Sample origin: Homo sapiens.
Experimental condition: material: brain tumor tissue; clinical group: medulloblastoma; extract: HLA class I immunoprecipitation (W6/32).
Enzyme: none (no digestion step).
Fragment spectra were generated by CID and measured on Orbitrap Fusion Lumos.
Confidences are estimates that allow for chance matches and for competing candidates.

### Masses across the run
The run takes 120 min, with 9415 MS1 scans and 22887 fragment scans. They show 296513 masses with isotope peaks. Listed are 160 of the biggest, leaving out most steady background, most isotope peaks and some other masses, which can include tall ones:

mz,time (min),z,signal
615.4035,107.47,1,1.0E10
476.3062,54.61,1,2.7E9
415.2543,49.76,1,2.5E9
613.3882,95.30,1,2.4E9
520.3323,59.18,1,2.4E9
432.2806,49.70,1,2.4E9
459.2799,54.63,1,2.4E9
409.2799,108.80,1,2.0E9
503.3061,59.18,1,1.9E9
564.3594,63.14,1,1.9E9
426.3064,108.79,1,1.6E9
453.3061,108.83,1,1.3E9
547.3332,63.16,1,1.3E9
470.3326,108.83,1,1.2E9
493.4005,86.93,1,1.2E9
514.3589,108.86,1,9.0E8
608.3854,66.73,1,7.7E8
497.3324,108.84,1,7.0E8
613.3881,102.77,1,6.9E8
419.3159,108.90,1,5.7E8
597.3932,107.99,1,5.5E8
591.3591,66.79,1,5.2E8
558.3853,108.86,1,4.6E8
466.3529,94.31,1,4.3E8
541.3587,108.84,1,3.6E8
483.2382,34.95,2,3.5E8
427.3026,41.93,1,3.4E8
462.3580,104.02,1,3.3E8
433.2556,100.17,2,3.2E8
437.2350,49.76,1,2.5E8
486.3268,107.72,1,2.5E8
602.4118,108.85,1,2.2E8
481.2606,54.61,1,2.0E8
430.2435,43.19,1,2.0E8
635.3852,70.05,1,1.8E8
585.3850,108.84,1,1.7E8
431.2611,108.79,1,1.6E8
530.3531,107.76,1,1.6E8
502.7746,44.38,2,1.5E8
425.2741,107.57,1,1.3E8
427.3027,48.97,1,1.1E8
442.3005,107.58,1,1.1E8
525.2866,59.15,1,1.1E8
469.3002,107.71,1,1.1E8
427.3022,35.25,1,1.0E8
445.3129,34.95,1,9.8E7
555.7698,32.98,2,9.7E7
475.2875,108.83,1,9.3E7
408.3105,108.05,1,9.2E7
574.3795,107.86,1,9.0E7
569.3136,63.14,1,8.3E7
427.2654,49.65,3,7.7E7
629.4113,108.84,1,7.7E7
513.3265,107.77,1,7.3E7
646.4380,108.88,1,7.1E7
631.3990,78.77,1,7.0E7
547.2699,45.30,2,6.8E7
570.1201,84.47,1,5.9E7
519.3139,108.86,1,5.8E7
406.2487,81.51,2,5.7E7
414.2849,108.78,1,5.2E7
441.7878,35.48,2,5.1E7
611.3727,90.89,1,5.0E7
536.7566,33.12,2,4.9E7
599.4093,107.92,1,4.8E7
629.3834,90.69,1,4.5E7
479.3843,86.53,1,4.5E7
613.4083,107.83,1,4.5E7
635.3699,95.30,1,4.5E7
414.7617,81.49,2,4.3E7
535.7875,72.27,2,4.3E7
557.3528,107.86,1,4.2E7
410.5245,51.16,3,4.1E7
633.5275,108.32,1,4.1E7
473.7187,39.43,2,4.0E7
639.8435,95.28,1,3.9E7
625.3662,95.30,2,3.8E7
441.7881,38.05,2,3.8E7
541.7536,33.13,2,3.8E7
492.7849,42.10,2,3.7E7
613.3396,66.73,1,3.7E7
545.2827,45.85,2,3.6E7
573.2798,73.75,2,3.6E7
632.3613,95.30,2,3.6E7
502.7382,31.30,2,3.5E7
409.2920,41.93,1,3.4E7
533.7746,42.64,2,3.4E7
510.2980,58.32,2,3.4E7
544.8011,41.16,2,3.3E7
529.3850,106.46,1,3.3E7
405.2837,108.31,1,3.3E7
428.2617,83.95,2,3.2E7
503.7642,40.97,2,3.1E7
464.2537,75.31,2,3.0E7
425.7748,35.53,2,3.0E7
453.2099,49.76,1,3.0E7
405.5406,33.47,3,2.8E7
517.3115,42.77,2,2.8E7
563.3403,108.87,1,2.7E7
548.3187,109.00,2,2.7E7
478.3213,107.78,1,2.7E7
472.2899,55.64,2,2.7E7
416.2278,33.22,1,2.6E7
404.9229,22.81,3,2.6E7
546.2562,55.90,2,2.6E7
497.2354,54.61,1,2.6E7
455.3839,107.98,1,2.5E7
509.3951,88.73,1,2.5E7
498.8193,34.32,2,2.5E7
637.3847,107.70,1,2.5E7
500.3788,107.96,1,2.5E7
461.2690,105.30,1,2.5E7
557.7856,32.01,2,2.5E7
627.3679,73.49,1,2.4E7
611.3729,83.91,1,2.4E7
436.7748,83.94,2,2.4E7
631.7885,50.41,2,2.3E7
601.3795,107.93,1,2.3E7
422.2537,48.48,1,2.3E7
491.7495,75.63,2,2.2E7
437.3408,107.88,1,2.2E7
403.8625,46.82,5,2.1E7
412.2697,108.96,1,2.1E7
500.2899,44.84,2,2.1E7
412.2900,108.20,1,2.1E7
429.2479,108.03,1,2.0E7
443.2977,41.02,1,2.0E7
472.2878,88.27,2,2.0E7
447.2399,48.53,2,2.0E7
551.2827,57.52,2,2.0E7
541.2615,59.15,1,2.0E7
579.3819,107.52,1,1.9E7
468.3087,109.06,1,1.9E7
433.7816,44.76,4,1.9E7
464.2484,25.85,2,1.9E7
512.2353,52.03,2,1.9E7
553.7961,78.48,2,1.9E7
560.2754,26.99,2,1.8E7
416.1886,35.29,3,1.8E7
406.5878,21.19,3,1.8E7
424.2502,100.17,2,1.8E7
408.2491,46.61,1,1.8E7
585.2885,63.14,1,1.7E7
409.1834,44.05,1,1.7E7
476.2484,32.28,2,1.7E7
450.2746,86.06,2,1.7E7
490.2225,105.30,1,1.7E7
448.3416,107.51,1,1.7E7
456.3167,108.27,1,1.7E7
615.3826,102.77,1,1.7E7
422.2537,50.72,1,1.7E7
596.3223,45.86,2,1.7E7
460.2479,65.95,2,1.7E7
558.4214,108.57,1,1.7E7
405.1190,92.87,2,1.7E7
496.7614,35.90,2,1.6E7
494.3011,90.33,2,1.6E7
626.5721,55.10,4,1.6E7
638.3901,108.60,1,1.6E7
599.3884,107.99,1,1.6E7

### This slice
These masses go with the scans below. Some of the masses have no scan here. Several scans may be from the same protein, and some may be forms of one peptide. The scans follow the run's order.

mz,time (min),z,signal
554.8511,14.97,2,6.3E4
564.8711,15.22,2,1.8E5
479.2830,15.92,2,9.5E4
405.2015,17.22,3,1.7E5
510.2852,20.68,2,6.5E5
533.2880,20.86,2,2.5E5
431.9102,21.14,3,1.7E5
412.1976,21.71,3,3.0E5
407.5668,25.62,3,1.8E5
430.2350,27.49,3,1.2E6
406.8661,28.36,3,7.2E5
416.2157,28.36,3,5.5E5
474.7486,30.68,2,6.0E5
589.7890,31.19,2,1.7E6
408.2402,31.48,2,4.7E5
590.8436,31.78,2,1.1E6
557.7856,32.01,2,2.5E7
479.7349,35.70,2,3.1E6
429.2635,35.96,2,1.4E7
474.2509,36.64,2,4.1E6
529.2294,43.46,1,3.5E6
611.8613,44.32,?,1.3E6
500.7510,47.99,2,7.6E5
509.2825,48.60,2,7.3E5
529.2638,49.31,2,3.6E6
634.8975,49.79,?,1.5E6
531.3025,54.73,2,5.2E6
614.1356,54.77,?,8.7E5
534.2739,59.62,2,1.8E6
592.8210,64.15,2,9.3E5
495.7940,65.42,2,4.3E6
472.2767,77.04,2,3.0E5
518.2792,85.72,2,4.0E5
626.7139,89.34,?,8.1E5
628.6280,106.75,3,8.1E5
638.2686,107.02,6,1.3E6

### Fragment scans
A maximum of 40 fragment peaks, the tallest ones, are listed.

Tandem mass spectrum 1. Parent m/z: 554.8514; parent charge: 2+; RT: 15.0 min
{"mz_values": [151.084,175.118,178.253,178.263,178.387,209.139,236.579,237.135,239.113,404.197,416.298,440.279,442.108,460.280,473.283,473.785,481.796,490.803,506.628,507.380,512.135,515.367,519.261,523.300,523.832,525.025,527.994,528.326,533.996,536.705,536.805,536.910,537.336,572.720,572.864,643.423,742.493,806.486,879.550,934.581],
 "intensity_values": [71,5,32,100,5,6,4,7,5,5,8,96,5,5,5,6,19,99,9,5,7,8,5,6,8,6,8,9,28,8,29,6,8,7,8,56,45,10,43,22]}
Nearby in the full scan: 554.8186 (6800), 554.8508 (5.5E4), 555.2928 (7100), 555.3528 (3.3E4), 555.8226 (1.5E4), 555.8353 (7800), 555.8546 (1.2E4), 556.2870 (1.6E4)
Candidate sequences:
- KTHVQVIKR: very high
From: Histone deacetylase 7 (HDAC7, Q8WUI4)
Fragment annotation: y(8)++ = 490.803 | y(7)++ = 440.279 | y(5) = 643.423 | y(6) = 742.493 | y(7) = 879.550 | b(8) = 934.581 | y(8)-H2O++ = 481.796 | b(7) = 806.486 | y(4) = 515.367 | y(3) = 416.298 | int. HV = 237.135 | int. HV-CO = 209.139 | int. TH = 239.113 | y(1) = 175.118

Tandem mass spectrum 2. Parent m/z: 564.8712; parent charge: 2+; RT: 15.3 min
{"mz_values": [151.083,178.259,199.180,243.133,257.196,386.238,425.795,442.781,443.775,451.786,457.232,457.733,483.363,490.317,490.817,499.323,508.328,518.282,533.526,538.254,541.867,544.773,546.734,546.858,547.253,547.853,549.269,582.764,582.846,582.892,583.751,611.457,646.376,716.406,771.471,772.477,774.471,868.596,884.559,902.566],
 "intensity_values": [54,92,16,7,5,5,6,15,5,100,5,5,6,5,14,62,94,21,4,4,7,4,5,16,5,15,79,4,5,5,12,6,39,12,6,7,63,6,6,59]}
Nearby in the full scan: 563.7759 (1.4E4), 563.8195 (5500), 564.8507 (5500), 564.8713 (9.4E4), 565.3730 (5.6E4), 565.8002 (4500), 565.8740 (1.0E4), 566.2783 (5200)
Candidate sequences:
- LIKKKKEEL: very high
From: Actin-associated protein FAM107A (FAM107A, O95990)
Fragment annotation: y(7)++ = 451.786 | y(8)++ = 508.328 | y(6) = 774.471 | b(8)++ = 499.323 | y(7) = 902.566 | y(5) = 646.376 | y(4) = 518.282 | a(2) = 199.180 | y(7)-H2O++ = 442.781 | y(2)-H2O = 243.133 | y(7)-H2O = 884.559 | b(7)-H2O++ = 425.795 | b(5) = 611.457 | b(7) = 868.596 | b(4) = 483.363 | int. KK = 257.196 | int. KKE = 386.238 | b(8)-H2O++ = 490.317

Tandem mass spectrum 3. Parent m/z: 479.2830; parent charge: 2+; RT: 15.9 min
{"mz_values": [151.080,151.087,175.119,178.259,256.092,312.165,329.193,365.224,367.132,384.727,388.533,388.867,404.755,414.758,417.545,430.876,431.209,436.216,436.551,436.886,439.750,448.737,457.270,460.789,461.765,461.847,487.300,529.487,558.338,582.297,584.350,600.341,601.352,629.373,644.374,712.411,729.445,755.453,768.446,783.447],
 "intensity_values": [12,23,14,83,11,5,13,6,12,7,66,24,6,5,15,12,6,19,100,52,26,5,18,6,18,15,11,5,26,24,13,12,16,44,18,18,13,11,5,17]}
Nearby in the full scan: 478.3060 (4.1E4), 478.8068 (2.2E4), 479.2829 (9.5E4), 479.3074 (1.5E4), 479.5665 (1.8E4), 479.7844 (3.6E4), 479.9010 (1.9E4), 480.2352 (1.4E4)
Candidate sequences:
- ATRAALQAR: very high
From: Transforming protein RhoA (RHOA, P61586)
Fragment annotation: y(6) = 629.373 | y(5) = 558.338 | b(7) = 712.411 | b(8) = 783.447 | y(1) = 175.119 | b(3) = 329.193 | b(6) = 584.350 | a(8) = 755.453 | y(4) = 487.300 | y(7)-NH3++ = 384.727 | b(3)-NH3 = 312.165 | y(7)-NH3 = 768.446

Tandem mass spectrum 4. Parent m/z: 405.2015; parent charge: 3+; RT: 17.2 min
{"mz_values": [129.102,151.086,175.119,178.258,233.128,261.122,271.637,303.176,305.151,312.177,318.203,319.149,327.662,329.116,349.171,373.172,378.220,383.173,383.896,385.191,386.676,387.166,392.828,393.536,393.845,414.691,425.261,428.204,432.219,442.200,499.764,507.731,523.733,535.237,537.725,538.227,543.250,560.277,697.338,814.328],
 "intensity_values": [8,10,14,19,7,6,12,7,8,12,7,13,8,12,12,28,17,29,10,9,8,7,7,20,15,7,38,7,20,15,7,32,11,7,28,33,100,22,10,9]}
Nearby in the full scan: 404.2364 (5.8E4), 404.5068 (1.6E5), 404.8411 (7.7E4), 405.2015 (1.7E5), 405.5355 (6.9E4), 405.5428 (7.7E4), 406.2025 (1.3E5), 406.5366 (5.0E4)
Candidate sequences:
- KAWMHQQER: very high
From: Nuclear exosome regulator NRDE2 (NRDE2, Q9H7Z3)
Fragment annotation: y(8)++ = 543.250 | y(7)++ = 507.731 | b(6)-NH3++ = 383.173 | y(4) = 560.277 | y(3) = 432.219 | y(1) = 175.119 | b(5)-NH3++ = 319.149 | y(5)++ = 349.171 | y(4)-H2O++ = 271.637 | y(5) = 697.338 | b(5)++ = 327.662 | y(6)++ = 414.691

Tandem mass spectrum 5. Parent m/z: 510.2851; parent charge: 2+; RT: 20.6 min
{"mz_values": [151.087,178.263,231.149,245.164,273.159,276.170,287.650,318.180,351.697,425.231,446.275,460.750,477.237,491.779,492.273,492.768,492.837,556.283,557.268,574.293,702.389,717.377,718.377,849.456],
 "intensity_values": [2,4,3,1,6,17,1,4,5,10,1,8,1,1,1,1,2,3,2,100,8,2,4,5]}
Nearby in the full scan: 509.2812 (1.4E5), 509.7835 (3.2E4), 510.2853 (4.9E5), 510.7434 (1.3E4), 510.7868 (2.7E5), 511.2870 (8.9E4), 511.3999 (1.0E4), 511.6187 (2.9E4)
Candidate sequences:
- VAFKPTSNR: very high
From: Epidermal growth factor receptor kinase substrate 8 (EPS8, Q12929)
Fragment annotation: y(5) = 574.293 | int. FK = 276.170 | y(7)++ = 425.231 | y(8)++ = 460.750 | y(6) = 702.389 | y(7) = 849.456 | y(6)++ = 351.697 | b(3) = 318.180 | y(5)-H2O = 556.283 | y(5)-NH3 = 557.268 | b(4) = 446.275 | y(5)++ = 287.650 | y(4) = 477.237

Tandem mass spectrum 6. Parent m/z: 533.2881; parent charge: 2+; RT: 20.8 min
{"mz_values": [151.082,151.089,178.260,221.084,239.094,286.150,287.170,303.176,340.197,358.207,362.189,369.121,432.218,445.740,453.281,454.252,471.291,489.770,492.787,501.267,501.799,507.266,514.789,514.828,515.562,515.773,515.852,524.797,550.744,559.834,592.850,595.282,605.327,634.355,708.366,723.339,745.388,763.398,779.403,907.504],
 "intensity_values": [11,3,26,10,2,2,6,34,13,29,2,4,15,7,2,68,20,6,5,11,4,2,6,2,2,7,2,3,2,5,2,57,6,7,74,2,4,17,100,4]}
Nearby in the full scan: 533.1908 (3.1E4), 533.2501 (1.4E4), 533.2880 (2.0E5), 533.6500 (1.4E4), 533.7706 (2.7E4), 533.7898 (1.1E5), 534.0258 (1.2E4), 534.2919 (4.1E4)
Candidate sequences:
- SAKALYEQR: very high
From: Epidermal growth factor receptor kinase substrate 8 (EPS8, Q12929)
Fragment annotation: y(6) = 779.403 | y(5) = 708.366 | y(7)++ = 454.252 | y(4) = 595.282 | y(2) = 303.176 | b(4) = 358.207 | b(5) = 471.291 | b(7) = 763.398 | y(3) = 432.218 | b(4)-H2O = 340.197 | b(6) = 634.355 | y(7)-NH3++ = 445.740 | y(8)++ = 489.770 | b(3) = 287.170 | b(7)-H2O = 745.388 | y(7) = 907.504 | y(2)-NH3 = 286.150 | b(5)-H2O = 453.281

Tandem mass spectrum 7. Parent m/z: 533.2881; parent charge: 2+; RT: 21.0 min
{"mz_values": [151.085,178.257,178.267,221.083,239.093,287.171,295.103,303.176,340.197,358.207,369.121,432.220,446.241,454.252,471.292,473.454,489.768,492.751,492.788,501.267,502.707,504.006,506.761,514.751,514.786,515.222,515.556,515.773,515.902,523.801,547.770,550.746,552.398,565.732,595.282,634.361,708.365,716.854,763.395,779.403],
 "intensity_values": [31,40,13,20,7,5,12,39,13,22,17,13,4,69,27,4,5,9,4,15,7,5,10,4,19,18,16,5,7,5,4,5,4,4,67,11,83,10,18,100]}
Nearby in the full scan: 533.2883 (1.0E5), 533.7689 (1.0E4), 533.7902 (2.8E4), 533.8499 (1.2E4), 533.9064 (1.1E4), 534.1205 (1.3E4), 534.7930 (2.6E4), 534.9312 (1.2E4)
The same precursor as scan 6 and at about the same time. The peaks in common include that scan's b(7), y(2), y(3), y(4), y(5), y(6), y(7)++ and y(8)++.
Candidate sequences:
- SAKALYEQR: very high
From: Epidermal growth factor receptor kinase substrate 8 (EPS8, Q12929)
Fragment annotation: y(6) = 779.403 | y(5) = 708.365 | y(7)++ = 454.252 | y(4) = 595.282 | y(2) = 303.176 | b(5) = 471.292 | b(4) = 358.207 | b(7) = 763.395 | y(3) = 432.220 | b(4)-H2O = 340.197 | b(3) = 287.171 | y(8)++ = 489.768

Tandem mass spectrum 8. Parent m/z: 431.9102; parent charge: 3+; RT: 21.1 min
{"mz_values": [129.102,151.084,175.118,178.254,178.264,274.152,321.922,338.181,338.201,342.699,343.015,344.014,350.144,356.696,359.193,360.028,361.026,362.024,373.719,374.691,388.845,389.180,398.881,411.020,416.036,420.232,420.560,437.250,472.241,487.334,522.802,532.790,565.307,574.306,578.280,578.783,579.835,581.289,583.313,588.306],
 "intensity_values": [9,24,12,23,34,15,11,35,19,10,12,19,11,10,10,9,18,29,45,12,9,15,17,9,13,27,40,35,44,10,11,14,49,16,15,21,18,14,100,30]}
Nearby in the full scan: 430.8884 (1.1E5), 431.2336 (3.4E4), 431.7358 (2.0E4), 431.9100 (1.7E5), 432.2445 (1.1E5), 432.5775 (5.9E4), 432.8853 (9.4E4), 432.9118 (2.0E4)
Candidate sequences:
- KTKEIEQVYR: very high
From: Periphilin-1 (PPHLN1, Q8NEY8)
Fragment annotation: y(9)++ = 583.313 | y(4) = 565.307 | y(3) = 437.250 | y(2) = 338.181 | y(9)-H2O++ = 574.306 | y(8)++ = 532.790 | y(1) = 175.118 | int. TKE = 359.193 | b(6)-NH3++ = 356.696

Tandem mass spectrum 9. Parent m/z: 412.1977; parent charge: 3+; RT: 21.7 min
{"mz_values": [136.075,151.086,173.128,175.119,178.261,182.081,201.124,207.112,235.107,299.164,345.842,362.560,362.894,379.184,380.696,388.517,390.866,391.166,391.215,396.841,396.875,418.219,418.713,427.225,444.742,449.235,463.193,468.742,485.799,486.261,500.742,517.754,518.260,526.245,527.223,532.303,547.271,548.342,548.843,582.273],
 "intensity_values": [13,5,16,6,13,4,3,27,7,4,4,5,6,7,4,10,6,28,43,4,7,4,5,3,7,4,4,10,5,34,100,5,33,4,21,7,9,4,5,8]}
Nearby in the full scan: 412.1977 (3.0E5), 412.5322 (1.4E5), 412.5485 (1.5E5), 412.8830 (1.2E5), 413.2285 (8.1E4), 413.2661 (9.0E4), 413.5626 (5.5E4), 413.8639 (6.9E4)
Candidate sequences:
- AYM[Oxidation]QYIHHR: very high
From: Zinc finger SWIM domain-containing protein 8 (ZSWIM8, A7E2V4)
Fragment annotation: y(7)++ = 500.742 | a(2) = 207.112 | Imm-Y = 136.075 | y(8)+++ = 388.517 | y(7)-CH4SO++ = 468.742 | y(8)++ = 582.273 | b(2) = 235.107 | precursor-CH4SO+++ = 390.866 | y(1) = 175.119 | y(6)-NH3++ = 418.713 | y(3) = 449.235 | y(6)++ = 427.225

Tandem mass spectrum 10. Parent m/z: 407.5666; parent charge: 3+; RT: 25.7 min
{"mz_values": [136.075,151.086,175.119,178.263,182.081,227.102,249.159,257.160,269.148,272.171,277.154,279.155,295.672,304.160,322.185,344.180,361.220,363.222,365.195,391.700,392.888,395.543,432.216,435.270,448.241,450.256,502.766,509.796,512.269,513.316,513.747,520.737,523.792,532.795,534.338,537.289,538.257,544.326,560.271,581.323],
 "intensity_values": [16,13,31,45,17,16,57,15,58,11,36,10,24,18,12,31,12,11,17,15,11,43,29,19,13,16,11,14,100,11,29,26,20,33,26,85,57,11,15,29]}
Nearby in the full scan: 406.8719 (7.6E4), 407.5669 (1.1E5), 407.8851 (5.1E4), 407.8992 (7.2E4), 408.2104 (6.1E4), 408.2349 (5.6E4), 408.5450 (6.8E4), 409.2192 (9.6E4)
Candidate sequences:
- RSATRDVIFR: very high
From: Tensin-3 (TNS3, Q68CZ2)
Fragment annotation: y(9)++ = 532.795 | y(1) = 175.119 | b(6)++ = 344.180 | y(4) = 534.338 | b(9)++ = 523.792 | y(3) = 435.270 | b(8)++ = 450.256 | y(2) = 322.185

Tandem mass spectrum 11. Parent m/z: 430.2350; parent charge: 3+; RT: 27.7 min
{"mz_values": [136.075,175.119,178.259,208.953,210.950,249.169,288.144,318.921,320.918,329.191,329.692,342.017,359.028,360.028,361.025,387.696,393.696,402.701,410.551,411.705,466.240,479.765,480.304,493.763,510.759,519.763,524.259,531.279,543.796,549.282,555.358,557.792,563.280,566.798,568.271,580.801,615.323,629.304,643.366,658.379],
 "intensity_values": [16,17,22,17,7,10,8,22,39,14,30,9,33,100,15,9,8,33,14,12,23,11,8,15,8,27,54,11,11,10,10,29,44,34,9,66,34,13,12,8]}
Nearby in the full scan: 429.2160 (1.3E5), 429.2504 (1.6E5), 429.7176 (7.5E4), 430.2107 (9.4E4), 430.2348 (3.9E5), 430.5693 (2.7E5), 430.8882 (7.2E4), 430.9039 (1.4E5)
Candidate sequences:
- RALRYYYQR: very high
From: ETS-related transcription factor Elf-2 (ELF2, Q15723) (or a close relative)
Fragment annotation: y(8)++ = 566.798 | b(8)++ = 557.792 | y(3) = 466.240 | y(1) = 175.119 | Imm-Y = 136.075 | b(7)++ = 493.763 | y(4) = 629.304 | b(5)-NH3 = 643.366 | y(7)++ = 531.279 | b(8)-NH3++ = 549.282 | b(4)++ = 249.169 | b(4)-NH3 = 480.304

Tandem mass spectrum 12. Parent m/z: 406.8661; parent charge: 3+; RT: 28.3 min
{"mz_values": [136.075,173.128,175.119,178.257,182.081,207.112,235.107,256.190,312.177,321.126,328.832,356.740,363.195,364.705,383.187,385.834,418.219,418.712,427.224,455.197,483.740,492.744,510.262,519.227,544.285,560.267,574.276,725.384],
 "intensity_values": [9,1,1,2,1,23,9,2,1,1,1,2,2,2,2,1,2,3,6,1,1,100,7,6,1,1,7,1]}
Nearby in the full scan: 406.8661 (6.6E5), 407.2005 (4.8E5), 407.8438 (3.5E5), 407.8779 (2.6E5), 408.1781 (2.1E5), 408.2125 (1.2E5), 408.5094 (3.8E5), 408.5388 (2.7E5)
Relative to scan 9, this peptide measures about 15.99 Da lighter. Recurring here: that scan's b(2), y(1) and y(6)++. Shifted by that mass, divided by the ion's charge: scan 9's y(7)++ to 492.744, y(8)++ to 574.276, y(8)+++ to 383.187.
Candidate sequences:
- AYMQYIHHR: very high
From: Zinc finger SWIM domain-containing protein 8 (ZSWIM8, A7E2V4)
Fragment annotation: y(7)++ = 492.744 | a(2) = 207.112 | Imm-Y = 136.075 | b(2) = 235.107 | y(8)++ = 574.276 | y(6)++ = 427.224 | y(6)-NH3++ = 418.712 | y(5)++ = 363.195 | y(8)+++ = 383.187 | y(5) = 725.384 | y(1) = 175.119 | y(7)+++ = 328.832 | y(2) = 312.177

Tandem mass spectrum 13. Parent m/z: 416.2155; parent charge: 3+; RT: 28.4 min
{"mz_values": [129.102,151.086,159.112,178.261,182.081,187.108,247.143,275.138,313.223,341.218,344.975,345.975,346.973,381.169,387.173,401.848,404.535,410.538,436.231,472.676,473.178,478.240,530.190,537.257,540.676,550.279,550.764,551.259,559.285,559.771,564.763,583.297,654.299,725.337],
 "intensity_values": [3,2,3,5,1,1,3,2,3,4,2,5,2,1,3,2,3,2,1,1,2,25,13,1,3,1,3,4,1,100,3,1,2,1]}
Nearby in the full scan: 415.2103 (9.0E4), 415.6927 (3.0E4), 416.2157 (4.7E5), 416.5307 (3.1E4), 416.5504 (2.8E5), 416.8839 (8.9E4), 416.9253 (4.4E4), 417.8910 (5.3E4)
Candidate sequences:
- KYSREFFNR: very high
From: SRSF protein kinase 2 (SRPK2, P78362)
Fragment annotation: y(8)++ = 559.771 | y(7)++ = 478.240 | y(8)-NH3++ = 551.259 | y(8)-H2O++ = 550.764 | precursor-NH3+++ = 410.538 | b(2)-NH3 = 275.138 | y(3) = 436.231 | y(4) = 583.297

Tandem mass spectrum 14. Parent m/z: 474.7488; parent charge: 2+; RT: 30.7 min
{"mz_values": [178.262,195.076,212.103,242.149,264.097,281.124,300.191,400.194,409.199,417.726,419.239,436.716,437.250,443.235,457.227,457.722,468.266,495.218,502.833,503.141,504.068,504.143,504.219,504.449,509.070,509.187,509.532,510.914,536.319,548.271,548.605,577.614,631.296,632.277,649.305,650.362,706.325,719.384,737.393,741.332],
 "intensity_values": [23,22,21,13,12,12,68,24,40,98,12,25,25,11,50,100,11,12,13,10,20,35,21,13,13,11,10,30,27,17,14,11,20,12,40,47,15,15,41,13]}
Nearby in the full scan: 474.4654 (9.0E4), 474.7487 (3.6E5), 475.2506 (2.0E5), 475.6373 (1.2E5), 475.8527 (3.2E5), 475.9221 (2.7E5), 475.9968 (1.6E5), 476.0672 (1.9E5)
Candidate sequences:
- NPSNVHPAL: very high
From: RNA-binding protein with multiple splicing 2 (RBPMS2, Q6ZRY4)
Fragment annotation: y(8)++ = 417.726 | y(3) = 300.191 | y(6) = 650.362 | y(7) = 737.393 | b(8)++ = 409.199 | b(6) = 649.305 | y(5) = 536.319 | y(4) = 437.250 | b(8)-H2O++ = 400.194 | b(2)-NH3 = 195.076 | b(2) = 212.103 | b(6)-H2O = 631.296 | y(7)-H2O = 719.384 | y(4)-H2O = 419.239 | b(3)-H2O = 281.124 | b(5)-NH3 = 495.218 | b(6)-NH3 = 632.277

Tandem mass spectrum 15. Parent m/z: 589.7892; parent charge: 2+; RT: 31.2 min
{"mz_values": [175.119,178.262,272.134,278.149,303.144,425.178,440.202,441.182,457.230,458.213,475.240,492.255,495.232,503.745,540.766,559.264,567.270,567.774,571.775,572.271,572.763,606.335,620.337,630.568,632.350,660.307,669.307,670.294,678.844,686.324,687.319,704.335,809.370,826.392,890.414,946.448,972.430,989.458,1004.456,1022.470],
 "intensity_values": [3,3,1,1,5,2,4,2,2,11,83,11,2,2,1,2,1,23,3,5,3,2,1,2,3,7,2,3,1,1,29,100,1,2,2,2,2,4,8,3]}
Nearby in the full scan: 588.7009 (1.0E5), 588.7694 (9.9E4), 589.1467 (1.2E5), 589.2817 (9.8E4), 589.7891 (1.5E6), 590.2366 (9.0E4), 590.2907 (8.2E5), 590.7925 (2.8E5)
Candidate sequences:
- TAYRPDWNR: very high
From: Selenoprotein M (SELENOM, Q8WWX9)
Fragment annotation: b(6) = 704.335 | y(3) = 475.240 | y(5) = 687.319 | b(4) = 492.255 | y(3)-NH3 = 458.213 | b(8) = 1004.456 | y(7)-NH3 = 989.458 | y(5)-NH3 = 670.294 | y(1) = 175.119 | y(7)-NH3++ = 495.232 | b(7) = 890.414 | y(6)-NH3 = 826.392 | y(5)-H2O = 669.307 | y(3)-H2O = 457.230 | y(7)++ = 503.745 | b(6)-H2O = 686.324 | y(2)-NH3 = 272.134

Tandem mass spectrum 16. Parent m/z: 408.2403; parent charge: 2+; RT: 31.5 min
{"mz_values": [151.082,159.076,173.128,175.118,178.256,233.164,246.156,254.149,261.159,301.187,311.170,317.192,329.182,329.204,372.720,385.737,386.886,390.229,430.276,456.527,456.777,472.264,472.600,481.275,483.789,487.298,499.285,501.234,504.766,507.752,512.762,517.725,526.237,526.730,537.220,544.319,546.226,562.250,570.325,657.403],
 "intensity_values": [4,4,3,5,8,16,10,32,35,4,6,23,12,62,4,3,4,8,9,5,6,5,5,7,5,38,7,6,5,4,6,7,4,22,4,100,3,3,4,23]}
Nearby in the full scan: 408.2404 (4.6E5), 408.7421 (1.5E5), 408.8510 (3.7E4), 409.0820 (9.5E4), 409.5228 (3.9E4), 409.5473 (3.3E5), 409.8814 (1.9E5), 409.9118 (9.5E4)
Candidate sequences:
- ASIGGLAAR: very high
From: FH1/FH2 domain-containing protein 1 (FHOD1, Q9Y613)
Fragment annotation: y(6) = 544.319 | y(7)++ = 329.204 | y(5) = 487.298 | b(3)-H2O = 254.149 | y(7) = 657.403 | y(3) = 317.192 | b(4) = 329.182 | y(2) = 246.156 | y(4) = 430.276 | b(6)-H2O = 481.275 | b(6) = 499.285 | b(4)-H2O = 311.170 | y(1) = 175.118 | b(2) = 159.076 | y(8)++ = 372.720 | b(7) = 570.325 | a(4) = 301.187

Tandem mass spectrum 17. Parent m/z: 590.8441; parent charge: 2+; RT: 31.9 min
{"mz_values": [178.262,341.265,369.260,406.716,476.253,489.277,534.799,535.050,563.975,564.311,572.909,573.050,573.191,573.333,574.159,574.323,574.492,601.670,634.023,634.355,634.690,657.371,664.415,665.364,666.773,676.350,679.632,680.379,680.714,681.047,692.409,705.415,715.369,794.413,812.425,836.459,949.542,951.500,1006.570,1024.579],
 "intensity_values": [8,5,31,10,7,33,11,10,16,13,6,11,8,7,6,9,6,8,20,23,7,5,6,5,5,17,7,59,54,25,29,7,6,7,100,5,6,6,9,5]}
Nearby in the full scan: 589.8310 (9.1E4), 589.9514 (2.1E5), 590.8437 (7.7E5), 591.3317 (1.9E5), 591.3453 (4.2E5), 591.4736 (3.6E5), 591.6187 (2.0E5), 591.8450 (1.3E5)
Candidate sequences:
- IVRPPESGLGR: very high
From: Epidermal growth factor receptor kinase substrate 8 (EPS8, Q12929)
Fragment annotation: y(8) = 812.425 | y(5) = 489.277 | b(3) = 369.260 | b(6) = 692.409 | y(8)++ = 406.716 | b(10) = 1006.570 | y(9)-NH3++ = 476.253 | y(8)-H2O = 794.413 | b(9) = 949.542 | y(7) = 715.369 | a(6) = 664.415 | y(9)-NH3 = 951.500 | b(8) = 836.459 | a(3) = 341.265

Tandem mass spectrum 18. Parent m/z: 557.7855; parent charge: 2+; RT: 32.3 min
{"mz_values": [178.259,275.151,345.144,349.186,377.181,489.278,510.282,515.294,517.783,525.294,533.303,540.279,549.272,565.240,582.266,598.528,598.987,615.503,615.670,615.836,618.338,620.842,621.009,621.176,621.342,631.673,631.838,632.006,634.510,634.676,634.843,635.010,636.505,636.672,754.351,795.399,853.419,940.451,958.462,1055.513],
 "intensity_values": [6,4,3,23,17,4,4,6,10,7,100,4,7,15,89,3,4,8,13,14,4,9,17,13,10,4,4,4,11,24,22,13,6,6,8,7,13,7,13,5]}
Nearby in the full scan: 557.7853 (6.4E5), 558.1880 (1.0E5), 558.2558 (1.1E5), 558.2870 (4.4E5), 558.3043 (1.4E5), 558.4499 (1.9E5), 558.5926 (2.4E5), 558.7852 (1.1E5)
Candidate sequences:
- RYFDTAVSR: very high
From: HLA class I histocompatibility antigen, C alpha chain (HLA-C, P10321)
Fragment annotation: y(5) = 533.303 | b(4) = 582.266 | b(4)-NH3 = 565.240 | y(8) = 958.462 | b(7) = 853.419 | b(6) = 754.351 | y(7) = 795.399 | precursor-NH3++ = 549.272 | b(8) = 940.451 | y(5)-H2O = 515.294

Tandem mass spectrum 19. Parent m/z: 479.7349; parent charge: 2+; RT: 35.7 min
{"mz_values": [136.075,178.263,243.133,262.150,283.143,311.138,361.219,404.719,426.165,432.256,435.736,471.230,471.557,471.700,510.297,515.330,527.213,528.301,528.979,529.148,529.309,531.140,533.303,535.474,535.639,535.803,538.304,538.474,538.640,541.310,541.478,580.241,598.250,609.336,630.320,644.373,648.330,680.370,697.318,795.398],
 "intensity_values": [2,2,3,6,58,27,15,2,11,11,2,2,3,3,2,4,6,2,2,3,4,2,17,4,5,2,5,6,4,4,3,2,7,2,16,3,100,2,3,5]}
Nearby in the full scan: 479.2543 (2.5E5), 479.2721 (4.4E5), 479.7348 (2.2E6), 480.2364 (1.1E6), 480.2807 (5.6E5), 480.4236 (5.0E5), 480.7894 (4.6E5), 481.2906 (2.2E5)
Relative to scan 18, this peptide measures about 156.10 Da lighter. Recurring here: scan 18's y(5) and y(7). Moved by the same mass: that scan's b(4) to 426.165 (b(3) here), b(6) to 598.250 (b(5) here), b(7) to 697.318 (b(6) here).
Candidate sequences:
- YFDTAVSR: very high
From: HLA class I histocompatibility antigen, C alpha chain (HLA-C, P10321)
Fragment annotation: y(6) = 648.330 | a(2) = 283.143 | b(2) = 311.138 | y(5) = 533.303 | y(6)-H2O = 630.320 | y(3) = 361.219 | y(4) = 432.256 | b(3) = 426.165 | b(5) = 598.250 | y(2) = 262.150 | b(4) = 527.213 | y(7) = 795.398 | b(6) = 697.318 | b(5)-H2O = 580.241 | Imm-Y = 136.075

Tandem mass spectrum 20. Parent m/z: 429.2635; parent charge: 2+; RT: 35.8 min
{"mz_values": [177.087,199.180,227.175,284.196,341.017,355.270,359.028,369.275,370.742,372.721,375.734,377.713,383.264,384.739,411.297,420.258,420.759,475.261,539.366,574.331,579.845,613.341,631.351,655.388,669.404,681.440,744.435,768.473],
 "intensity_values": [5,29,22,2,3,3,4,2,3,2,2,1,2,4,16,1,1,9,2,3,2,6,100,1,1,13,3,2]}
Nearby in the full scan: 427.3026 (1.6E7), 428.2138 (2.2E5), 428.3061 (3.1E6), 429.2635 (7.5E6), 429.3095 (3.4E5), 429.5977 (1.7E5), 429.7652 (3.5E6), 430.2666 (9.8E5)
Candidate sequences:
- LLGGLRASA: high
From: Leishmanolysin-like peptidase (LMLN, Q96KR4)
Fragment annotation: y(7) = 631.351 | a(2) = 199.180 | b(2) = 227.175 | b(7) = 681.440 | y(7)-H2O = 613.341 | y(2) = 177.087 | b(8)++ = 384.739 | y(8) = 744.435 | y(6) = 574.331 | b(8)-H2O++ = 375.734 | b(3) = 284.196 | b(8) = 768.473 | y(8)++ = 372.721 | precursor-H2O++ = 420.258

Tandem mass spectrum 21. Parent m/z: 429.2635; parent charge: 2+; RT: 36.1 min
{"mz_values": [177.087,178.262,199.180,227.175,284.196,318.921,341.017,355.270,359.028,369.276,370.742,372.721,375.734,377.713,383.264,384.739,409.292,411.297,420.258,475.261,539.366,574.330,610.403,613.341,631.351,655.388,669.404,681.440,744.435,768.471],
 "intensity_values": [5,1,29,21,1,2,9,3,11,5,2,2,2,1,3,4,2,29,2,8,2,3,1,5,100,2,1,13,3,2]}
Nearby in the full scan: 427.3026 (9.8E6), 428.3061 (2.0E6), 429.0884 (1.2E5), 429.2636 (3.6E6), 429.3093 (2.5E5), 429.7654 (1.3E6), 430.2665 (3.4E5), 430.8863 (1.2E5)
The same precursor as scan 20 and at about the same time. Recurring here: that scan's b(7), b(8), b(8)++, y(2), y(6), y(7), y(8) and y(8)++.
Candidate sequences:
- LLGGLRASA: very high
From: Leishmanolysin-like peptidase (LMLN, Q96KR4)
Fragment annotation: y(7) = 631.351 | a(2) = 199.180 | b(2) = 227.175 | b(7) = 681.440 | y(2) = 177.087 | y(7)-H2O = 613.341 | b(8)++ = 384.739 | y(8) = 744.435 | y(6) = 574.330 | b(8)-H2O++ = 375.734 | precursor-H2O++ = 420.258 | b(8) = 768.471 | y(8)++ = 372.721 | b(3) = 284.196 | b(6) = 610.403

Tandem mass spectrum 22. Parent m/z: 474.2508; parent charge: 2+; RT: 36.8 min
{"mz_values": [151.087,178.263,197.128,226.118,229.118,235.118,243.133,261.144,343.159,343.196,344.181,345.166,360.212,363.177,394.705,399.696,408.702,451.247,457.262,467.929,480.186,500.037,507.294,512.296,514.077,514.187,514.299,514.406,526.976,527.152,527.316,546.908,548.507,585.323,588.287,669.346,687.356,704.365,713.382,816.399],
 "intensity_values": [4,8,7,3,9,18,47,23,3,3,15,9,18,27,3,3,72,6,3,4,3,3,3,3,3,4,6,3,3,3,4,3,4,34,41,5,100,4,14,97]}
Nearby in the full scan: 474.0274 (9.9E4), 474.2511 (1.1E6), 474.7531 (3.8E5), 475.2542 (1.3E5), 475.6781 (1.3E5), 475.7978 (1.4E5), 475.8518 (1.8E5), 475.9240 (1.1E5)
Candidate sequences:
- HPQPGAVEL: very high
From: Multifunctional protein CAD (CAD, P27708)
Fragment annotation: b(7) = 687.356 | b(8) = 816.399 | b(8)++ = 408.702 | y(2)-H2O = 243.133 | b(6) = 588.287 | y(6) = 585.323 | b(3) = 363.177 | y(2) = 261.144 | y(3) = 360.212 | b(2) = 235.118 | b(7)++ = 344.181 | y(7) = 713.382 | int. VE = 229.118 | b(3)-H2O = 345.166 | b(7)-H2O = 669.346 | b(8)-H2O++ = 399.696 | int. PQ = 226.118

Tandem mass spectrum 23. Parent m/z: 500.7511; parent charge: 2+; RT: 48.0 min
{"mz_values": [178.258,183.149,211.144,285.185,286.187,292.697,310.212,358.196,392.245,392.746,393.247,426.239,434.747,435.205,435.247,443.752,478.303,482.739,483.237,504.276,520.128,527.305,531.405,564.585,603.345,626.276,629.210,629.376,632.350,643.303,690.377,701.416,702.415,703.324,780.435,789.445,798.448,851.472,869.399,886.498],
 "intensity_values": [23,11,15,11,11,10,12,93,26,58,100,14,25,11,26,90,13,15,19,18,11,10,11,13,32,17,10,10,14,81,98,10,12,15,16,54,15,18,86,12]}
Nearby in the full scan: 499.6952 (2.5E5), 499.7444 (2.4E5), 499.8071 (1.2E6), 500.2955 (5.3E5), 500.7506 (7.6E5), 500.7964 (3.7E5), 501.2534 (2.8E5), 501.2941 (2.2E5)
Candidate sequences:
- SPISNGSPEL: high
From: ETS-related transcription factor Elf-2 (ELF2, Q15723)
Fragment annotation: y(3) = 358.196 | b(9) = 869.399 | b(7) = 643.303 | b(7)-NH3 = 626.276 | y(7) = 703.324

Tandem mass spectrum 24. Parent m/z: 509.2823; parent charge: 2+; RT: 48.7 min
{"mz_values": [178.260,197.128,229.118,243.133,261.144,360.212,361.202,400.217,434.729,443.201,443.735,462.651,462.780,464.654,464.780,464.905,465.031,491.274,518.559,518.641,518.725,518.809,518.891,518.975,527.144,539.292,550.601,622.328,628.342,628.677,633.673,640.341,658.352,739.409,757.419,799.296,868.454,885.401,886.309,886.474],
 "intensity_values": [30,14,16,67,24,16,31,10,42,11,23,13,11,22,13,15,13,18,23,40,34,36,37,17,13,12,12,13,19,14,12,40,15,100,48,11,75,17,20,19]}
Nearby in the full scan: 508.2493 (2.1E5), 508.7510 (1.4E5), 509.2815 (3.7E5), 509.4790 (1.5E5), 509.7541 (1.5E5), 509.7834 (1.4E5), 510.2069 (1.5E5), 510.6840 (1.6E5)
Candidate sequences:
- EASRLTVEL: high
From: Zinc finger SWIM domain-containing protein 8 (ZSWIM8, A7E2V4)
Fragment annotation: b(7)-H2O = 739.409 | b(8)-H2O = 868.454 | y(2)-H2O = 243.133 | b(7) = 757.419 | b(8)-H2O++ = 434.729 | b(6)-H2O = 640.341 | y(2) = 261.144 | b(8)++ = 443.735 | y(3) = 360.212 | int. VE = 229.118 | b(6) = 658.352 | b(5)-H2O = 539.292

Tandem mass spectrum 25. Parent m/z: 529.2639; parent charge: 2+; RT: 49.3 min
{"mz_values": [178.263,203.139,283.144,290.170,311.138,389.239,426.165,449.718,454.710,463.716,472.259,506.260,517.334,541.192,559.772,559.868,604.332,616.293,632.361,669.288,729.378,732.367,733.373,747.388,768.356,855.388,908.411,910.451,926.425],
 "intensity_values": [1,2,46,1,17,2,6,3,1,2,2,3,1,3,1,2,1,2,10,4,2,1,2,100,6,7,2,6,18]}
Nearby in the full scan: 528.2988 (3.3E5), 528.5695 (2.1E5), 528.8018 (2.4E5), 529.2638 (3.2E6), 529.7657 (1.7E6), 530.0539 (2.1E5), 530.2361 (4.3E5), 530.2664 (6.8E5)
Candidate sequences:
- FYDDKVSAL: very high
From: Tensin-3 (TNS3, Q68CZ2)
Fragment annotation: y(7) = 747.388 | a(2) = 283.144 | b(8) = 926.425 | b(2) = 311.138 | y(6) = 632.361 | b(7) = 855.388 | b(6) = 768.356 | b(3) = 426.165 | y(8) = 910.451 | b(5) = 669.288 | b(4) = 541.192 | b(8)++ = 463.716 | y(7)-H2O = 729.378 | y(2) = 203.139 | y(4) = 389.239 | b(8)-H2O = 908.411 | y(3) = 290.170 | b(8)-H2O++ = 454.710 | y(5) = 517.334

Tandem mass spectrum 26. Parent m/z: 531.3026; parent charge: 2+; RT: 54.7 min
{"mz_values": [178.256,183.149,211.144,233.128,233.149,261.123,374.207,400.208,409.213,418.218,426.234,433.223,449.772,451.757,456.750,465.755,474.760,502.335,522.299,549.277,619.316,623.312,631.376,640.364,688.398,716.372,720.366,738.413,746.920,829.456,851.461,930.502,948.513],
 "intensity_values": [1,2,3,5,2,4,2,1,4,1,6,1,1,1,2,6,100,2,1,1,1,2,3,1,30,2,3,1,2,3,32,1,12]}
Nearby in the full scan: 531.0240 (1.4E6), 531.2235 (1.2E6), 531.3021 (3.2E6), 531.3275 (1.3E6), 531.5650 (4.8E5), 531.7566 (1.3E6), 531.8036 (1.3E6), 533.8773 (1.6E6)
Candidate sequences:
- IPYGERITL: very high
From: YLP motif-containing protein 1 (YLPM1, P49750)
Fragment annotation: y(8)++ = 474.760 | y(7) = 851.461 | y(6) = 688.398 | y(8) = 948.513 | b(8)++ = 465.755 | y(7)++ = 426.234 | int. PY-CO = 233.128 | int. PY = 261.123 | b(7) = 829.456 | y(5) = 631.376 | b(2) = 211.144 | y(4) = 502.335 | a(2) = 183.149 | b(6) = 716.372 | y(2) = 233.149 | b(3) = 374.207 | b(8)-H2O++ = 456.750 | b(8) = 930.502 | precursor-H2O++ = 522.299

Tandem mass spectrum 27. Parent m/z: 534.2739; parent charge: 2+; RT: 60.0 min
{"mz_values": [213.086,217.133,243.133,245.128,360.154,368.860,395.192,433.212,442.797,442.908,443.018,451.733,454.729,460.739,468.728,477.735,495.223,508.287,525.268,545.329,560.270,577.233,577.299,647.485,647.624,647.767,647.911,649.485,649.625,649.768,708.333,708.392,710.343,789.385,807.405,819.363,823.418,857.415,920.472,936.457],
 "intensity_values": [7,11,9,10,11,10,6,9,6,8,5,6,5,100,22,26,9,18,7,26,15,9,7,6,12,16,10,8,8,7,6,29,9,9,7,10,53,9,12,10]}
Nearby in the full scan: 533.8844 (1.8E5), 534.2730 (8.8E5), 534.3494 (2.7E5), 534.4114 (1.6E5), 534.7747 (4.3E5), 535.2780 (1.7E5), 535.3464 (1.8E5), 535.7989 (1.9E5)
Candidate sequences:
- FPDYGKVEL: very high
From: Tensin-3 (TNS3, Q68CZ2)
Fragment annotation: y(8)++ = 460.739 | y(7) = 823.418 | y(6) = 708.392 | y(5) = 545.329 | b(8)++ = 468.728 | y(8) = 920.472 | b(3) = 360.154 | a(2) = 217.133 | b(2) = 245.128 | y(2)-H2O = 243.133 | b(7)-H2O = 789.385 | int. PD = 213.086 | precursor-H2O++ = 525.268 | b(7) = 807.405 | y(8)-H2O++ = 451.733 | b(6) = 708.333

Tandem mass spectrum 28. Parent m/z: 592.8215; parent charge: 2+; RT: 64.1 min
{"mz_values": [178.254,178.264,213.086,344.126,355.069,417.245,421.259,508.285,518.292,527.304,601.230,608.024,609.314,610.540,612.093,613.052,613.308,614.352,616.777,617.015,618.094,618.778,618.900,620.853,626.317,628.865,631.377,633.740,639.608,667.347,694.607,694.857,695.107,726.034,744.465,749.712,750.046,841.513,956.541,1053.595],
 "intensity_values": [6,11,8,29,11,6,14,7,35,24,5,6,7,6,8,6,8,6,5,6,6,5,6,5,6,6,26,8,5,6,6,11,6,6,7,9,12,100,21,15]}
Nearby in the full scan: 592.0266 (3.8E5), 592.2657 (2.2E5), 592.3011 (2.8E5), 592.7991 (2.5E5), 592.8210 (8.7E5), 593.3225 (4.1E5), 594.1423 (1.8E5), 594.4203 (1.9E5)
Candidate sequences:
- MPDPLLTREL: very high
From: Rho GTPase-activating protein 6 (ARHGAP6, O43182)
Fragment annotation: y(7) = 841.513 | y(4) = 518.292 | b(3) = 344.126 | y(5) = 631.377 | y(9)++ = 527.304 | y(8) = 956.541 | y(9) = 1053.595 | y(7)++ = 421.259 | int. PD = 213.086 | y(6) = 744.465 | b(6) = 667.347 | y(3) = 417.245 | y(5)-NH3 = 614.352

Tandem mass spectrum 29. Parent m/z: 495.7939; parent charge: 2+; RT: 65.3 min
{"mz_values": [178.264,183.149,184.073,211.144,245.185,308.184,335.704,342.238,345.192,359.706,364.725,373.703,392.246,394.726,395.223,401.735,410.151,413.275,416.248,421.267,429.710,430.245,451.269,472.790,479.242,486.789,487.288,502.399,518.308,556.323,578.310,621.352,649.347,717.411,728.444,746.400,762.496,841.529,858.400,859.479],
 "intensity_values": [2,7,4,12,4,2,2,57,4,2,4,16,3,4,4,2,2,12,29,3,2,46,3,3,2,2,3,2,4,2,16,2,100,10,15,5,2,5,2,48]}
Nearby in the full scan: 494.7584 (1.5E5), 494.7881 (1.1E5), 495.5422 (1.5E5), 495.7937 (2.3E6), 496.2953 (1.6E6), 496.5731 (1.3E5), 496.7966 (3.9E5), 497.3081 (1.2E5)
Candidate sequences:
- MPLHVAPLL: very high
From: COUP transcription factor 2 (NR2F2, P24468) (or a close relative)
Fragment annotation: b(6) = 649.347 | y(3) = 342.238 | b(8) = 859.479 | b(8)++ = 430.245 | b(5) = 578.310 | b(7)++ = 373.703 | int. PL = 211.144 | y(4) = 413.275 | int. PL-CO = 183.149 | b(7) = 746.400 | y(2) = 245.185 | int. PLHVA = 518.308 | precursor-H2O++ = 486.789 | b(4) = 479.242 | a(6) = 621.352

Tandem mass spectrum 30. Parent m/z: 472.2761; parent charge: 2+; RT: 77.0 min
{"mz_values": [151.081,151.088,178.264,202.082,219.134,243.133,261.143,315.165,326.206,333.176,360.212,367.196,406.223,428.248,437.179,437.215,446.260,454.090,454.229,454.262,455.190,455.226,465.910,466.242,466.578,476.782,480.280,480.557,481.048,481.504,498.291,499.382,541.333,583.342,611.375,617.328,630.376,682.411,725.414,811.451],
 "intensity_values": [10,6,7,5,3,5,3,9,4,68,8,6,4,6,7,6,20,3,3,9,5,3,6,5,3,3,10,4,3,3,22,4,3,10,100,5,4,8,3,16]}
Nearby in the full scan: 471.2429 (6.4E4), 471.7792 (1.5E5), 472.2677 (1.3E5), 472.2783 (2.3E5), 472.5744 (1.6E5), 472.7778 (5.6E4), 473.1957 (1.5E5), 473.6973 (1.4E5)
Candidate sequences:
- EAIALINSL: very high
From: Glucose-induced degradation protein 8 homolog (GID8, Q9NWU2)
Fragment annotation: b(6) = 611.375 | y(3) = 333.176 | b(5) = 498.291 | y(4) = 446.260 | b(5)-H2O = 480.280 | y(3)-H2O = 315.165 | y(4)-H2O = 428.248 | b(4)-H2O = 367.196 | int. NS = 202.082 | y(6) = 630.376 | b(7) = 725.414 | y(2) = 219.134 | y(5)-H2O = 541.333

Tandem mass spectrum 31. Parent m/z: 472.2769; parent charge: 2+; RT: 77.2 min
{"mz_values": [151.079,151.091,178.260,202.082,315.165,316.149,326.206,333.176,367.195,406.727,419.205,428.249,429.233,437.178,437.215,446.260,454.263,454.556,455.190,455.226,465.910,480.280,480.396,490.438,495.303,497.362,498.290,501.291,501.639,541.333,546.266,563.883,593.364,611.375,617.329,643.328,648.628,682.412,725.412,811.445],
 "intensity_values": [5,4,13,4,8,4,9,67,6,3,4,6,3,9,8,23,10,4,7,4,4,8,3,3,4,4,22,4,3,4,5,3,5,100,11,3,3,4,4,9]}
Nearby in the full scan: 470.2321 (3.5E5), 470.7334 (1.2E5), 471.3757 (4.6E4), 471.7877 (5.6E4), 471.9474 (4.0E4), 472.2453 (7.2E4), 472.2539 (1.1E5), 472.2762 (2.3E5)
Same precursor as scan 30 and at about the same time. Recurring here: scan 30's b(5), b(6), b(7), y(3) and y(4).
Candidate sequences:
- EAIALINSL: high
From: Glucose-induced degradation protein 8 homolog (GID8, Q9NWU2)
Fragment annotation: b(6) = 611.375 | y(3) = 333.176 | y(4) = 446.260 | b(5) = 498.290 | b(5)-H2O = 480.280 | y(3)-H2O = 315.165 | b(4)-H2O = 367.195 | y(4)-H2O = 428.249 | b(6)-H2O = 593.364 | int. NS = 202.082 | y(5)-H2O = 541.333 | b(7) = 725.412 | y(3)-NH3 = 316.149 | y(4)-NH3 = 429.233

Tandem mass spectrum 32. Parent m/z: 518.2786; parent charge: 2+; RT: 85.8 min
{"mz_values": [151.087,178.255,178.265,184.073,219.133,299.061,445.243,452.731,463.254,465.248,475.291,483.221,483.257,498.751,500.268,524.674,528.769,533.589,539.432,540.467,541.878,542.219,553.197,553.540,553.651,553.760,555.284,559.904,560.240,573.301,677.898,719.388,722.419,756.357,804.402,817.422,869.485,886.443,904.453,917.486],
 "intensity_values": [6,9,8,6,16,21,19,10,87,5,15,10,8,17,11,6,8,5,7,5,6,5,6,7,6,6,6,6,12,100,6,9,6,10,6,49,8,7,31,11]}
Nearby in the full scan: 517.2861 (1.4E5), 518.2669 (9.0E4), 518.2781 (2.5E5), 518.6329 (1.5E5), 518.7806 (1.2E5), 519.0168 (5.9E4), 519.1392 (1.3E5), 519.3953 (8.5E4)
Candidate sequences:
- FPLSQPFSL: high
From: Cell cycle and apoptosis regulator protein 2 (CCAR2, Q8N163)
Fragment annotation: b(5) = 573.301 | y(4) = 463.254 | b(7) = 817.422 | b(8) = 904.453 | b(4) = 445.243 | y(2) = 219.133 | b(8)-H2O = 886.443

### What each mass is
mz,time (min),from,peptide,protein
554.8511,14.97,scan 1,KTHVQVIKR,HDAC7
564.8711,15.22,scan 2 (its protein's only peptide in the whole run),LIKKKKEEL,FAM107A (rests on one peptide)
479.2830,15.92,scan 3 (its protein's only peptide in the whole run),ATRAALQAR,RHOA (rests on one peptide)
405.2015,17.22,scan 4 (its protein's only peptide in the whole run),KAWMHQQER,NRDE2 (rests on one peptide)
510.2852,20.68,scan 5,VAFKPTSNR,EPS8
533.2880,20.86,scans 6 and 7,SAKALYEQR,EPS8
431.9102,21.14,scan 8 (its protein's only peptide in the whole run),KTKEIEQVYR,PPHLN1 (rests on one peptide)
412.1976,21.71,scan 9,AYM[Oxidation]QYIHHR,ZSWIM8
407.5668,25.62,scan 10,RSATRDVIFR,TNS3
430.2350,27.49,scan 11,RALRYYYQR,ELF2 (or a close relative)
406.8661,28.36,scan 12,AYMQYIHHR,ZSWIM8
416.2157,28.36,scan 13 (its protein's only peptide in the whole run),KYSREFFNR,SRPK2 (rests on one peptide)
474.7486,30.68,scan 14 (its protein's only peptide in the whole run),NPSNVHPAL,RBPMS2 (rests on one peptide)
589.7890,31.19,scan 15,TAYRPDWNR,SELENOM
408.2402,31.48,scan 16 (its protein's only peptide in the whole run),ASIGGLAAR,FHOD1 (rests on one peptide)
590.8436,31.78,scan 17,IVRPPESGLGR,EPS8
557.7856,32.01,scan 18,RYFDTAVSR,HLA-C
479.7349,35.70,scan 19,YFDTAVSR,HLA-C
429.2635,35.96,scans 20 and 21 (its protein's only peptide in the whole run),LLGGLRASA,LMLN (rests on one peptide)
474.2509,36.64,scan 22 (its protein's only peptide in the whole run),HPQPGAVEL,CAD (rests on one peptide)
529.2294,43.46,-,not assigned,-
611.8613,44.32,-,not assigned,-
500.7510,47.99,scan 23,SPISNGSPEL,ELF2
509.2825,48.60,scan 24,EASRLTVEL,ZSWIM8
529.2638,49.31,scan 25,FYDDKVSAL,TNS3
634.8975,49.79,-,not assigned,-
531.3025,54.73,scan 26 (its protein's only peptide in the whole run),IPYGERITL,YLPM1 (rests on one peptide)
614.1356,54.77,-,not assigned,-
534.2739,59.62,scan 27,FPDYGKVEL,TNS3
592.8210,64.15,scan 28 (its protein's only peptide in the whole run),MPDPLLTREL,ARHGAP6 (rests on one peptide)
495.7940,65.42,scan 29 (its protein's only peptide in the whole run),MPLHVAPLL,NR2F2 (or a close relative) (rests on one peptide)
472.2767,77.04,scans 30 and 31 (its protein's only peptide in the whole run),EAIALINSL,GID8 (rests on one peptide)
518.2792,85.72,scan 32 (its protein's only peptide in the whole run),FPLSQPFSL,CCAR2 (rests on one peptide)
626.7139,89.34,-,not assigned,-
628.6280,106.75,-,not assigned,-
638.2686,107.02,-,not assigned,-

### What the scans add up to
- Scans 5, 6, 7 and 17: 3 peptides of Epidermal growth factor receptor kinase substrate 8 (EPS8, Q12929). These scans cover residues 40-48, 511-519 and 587-597 of its 822 residues.
- Scans 9, 12 and 24: 2 peptides of Zinc finger SWIM domain-containing protein 8 (ZSWIM8, A7E2V4). These scans cover residues 788-796 and 1767-1775 of its 1837 residues.
- Scans 10, 25 and 27: 3 peptides of Tensin-3 (TNS3, Q68CZ2). These scans cover residues 143-151, 250-259 and 288-296 of its 1445 residues.
- Scans 11 and 23: 2 peptides of ETS-related transcription factor Elf-2 (ELF2, Q15723). These scans cover residues 185-194 and 266-274 of its 593 residues. 1 of the peptides could also come from a close relative.
- Scans 18 and 19: 2 peptides of HLA class I histocompatibility antigen, C alpha chain (HLA-C, P10321). These scans cover residues 30-38 of its 366 residues.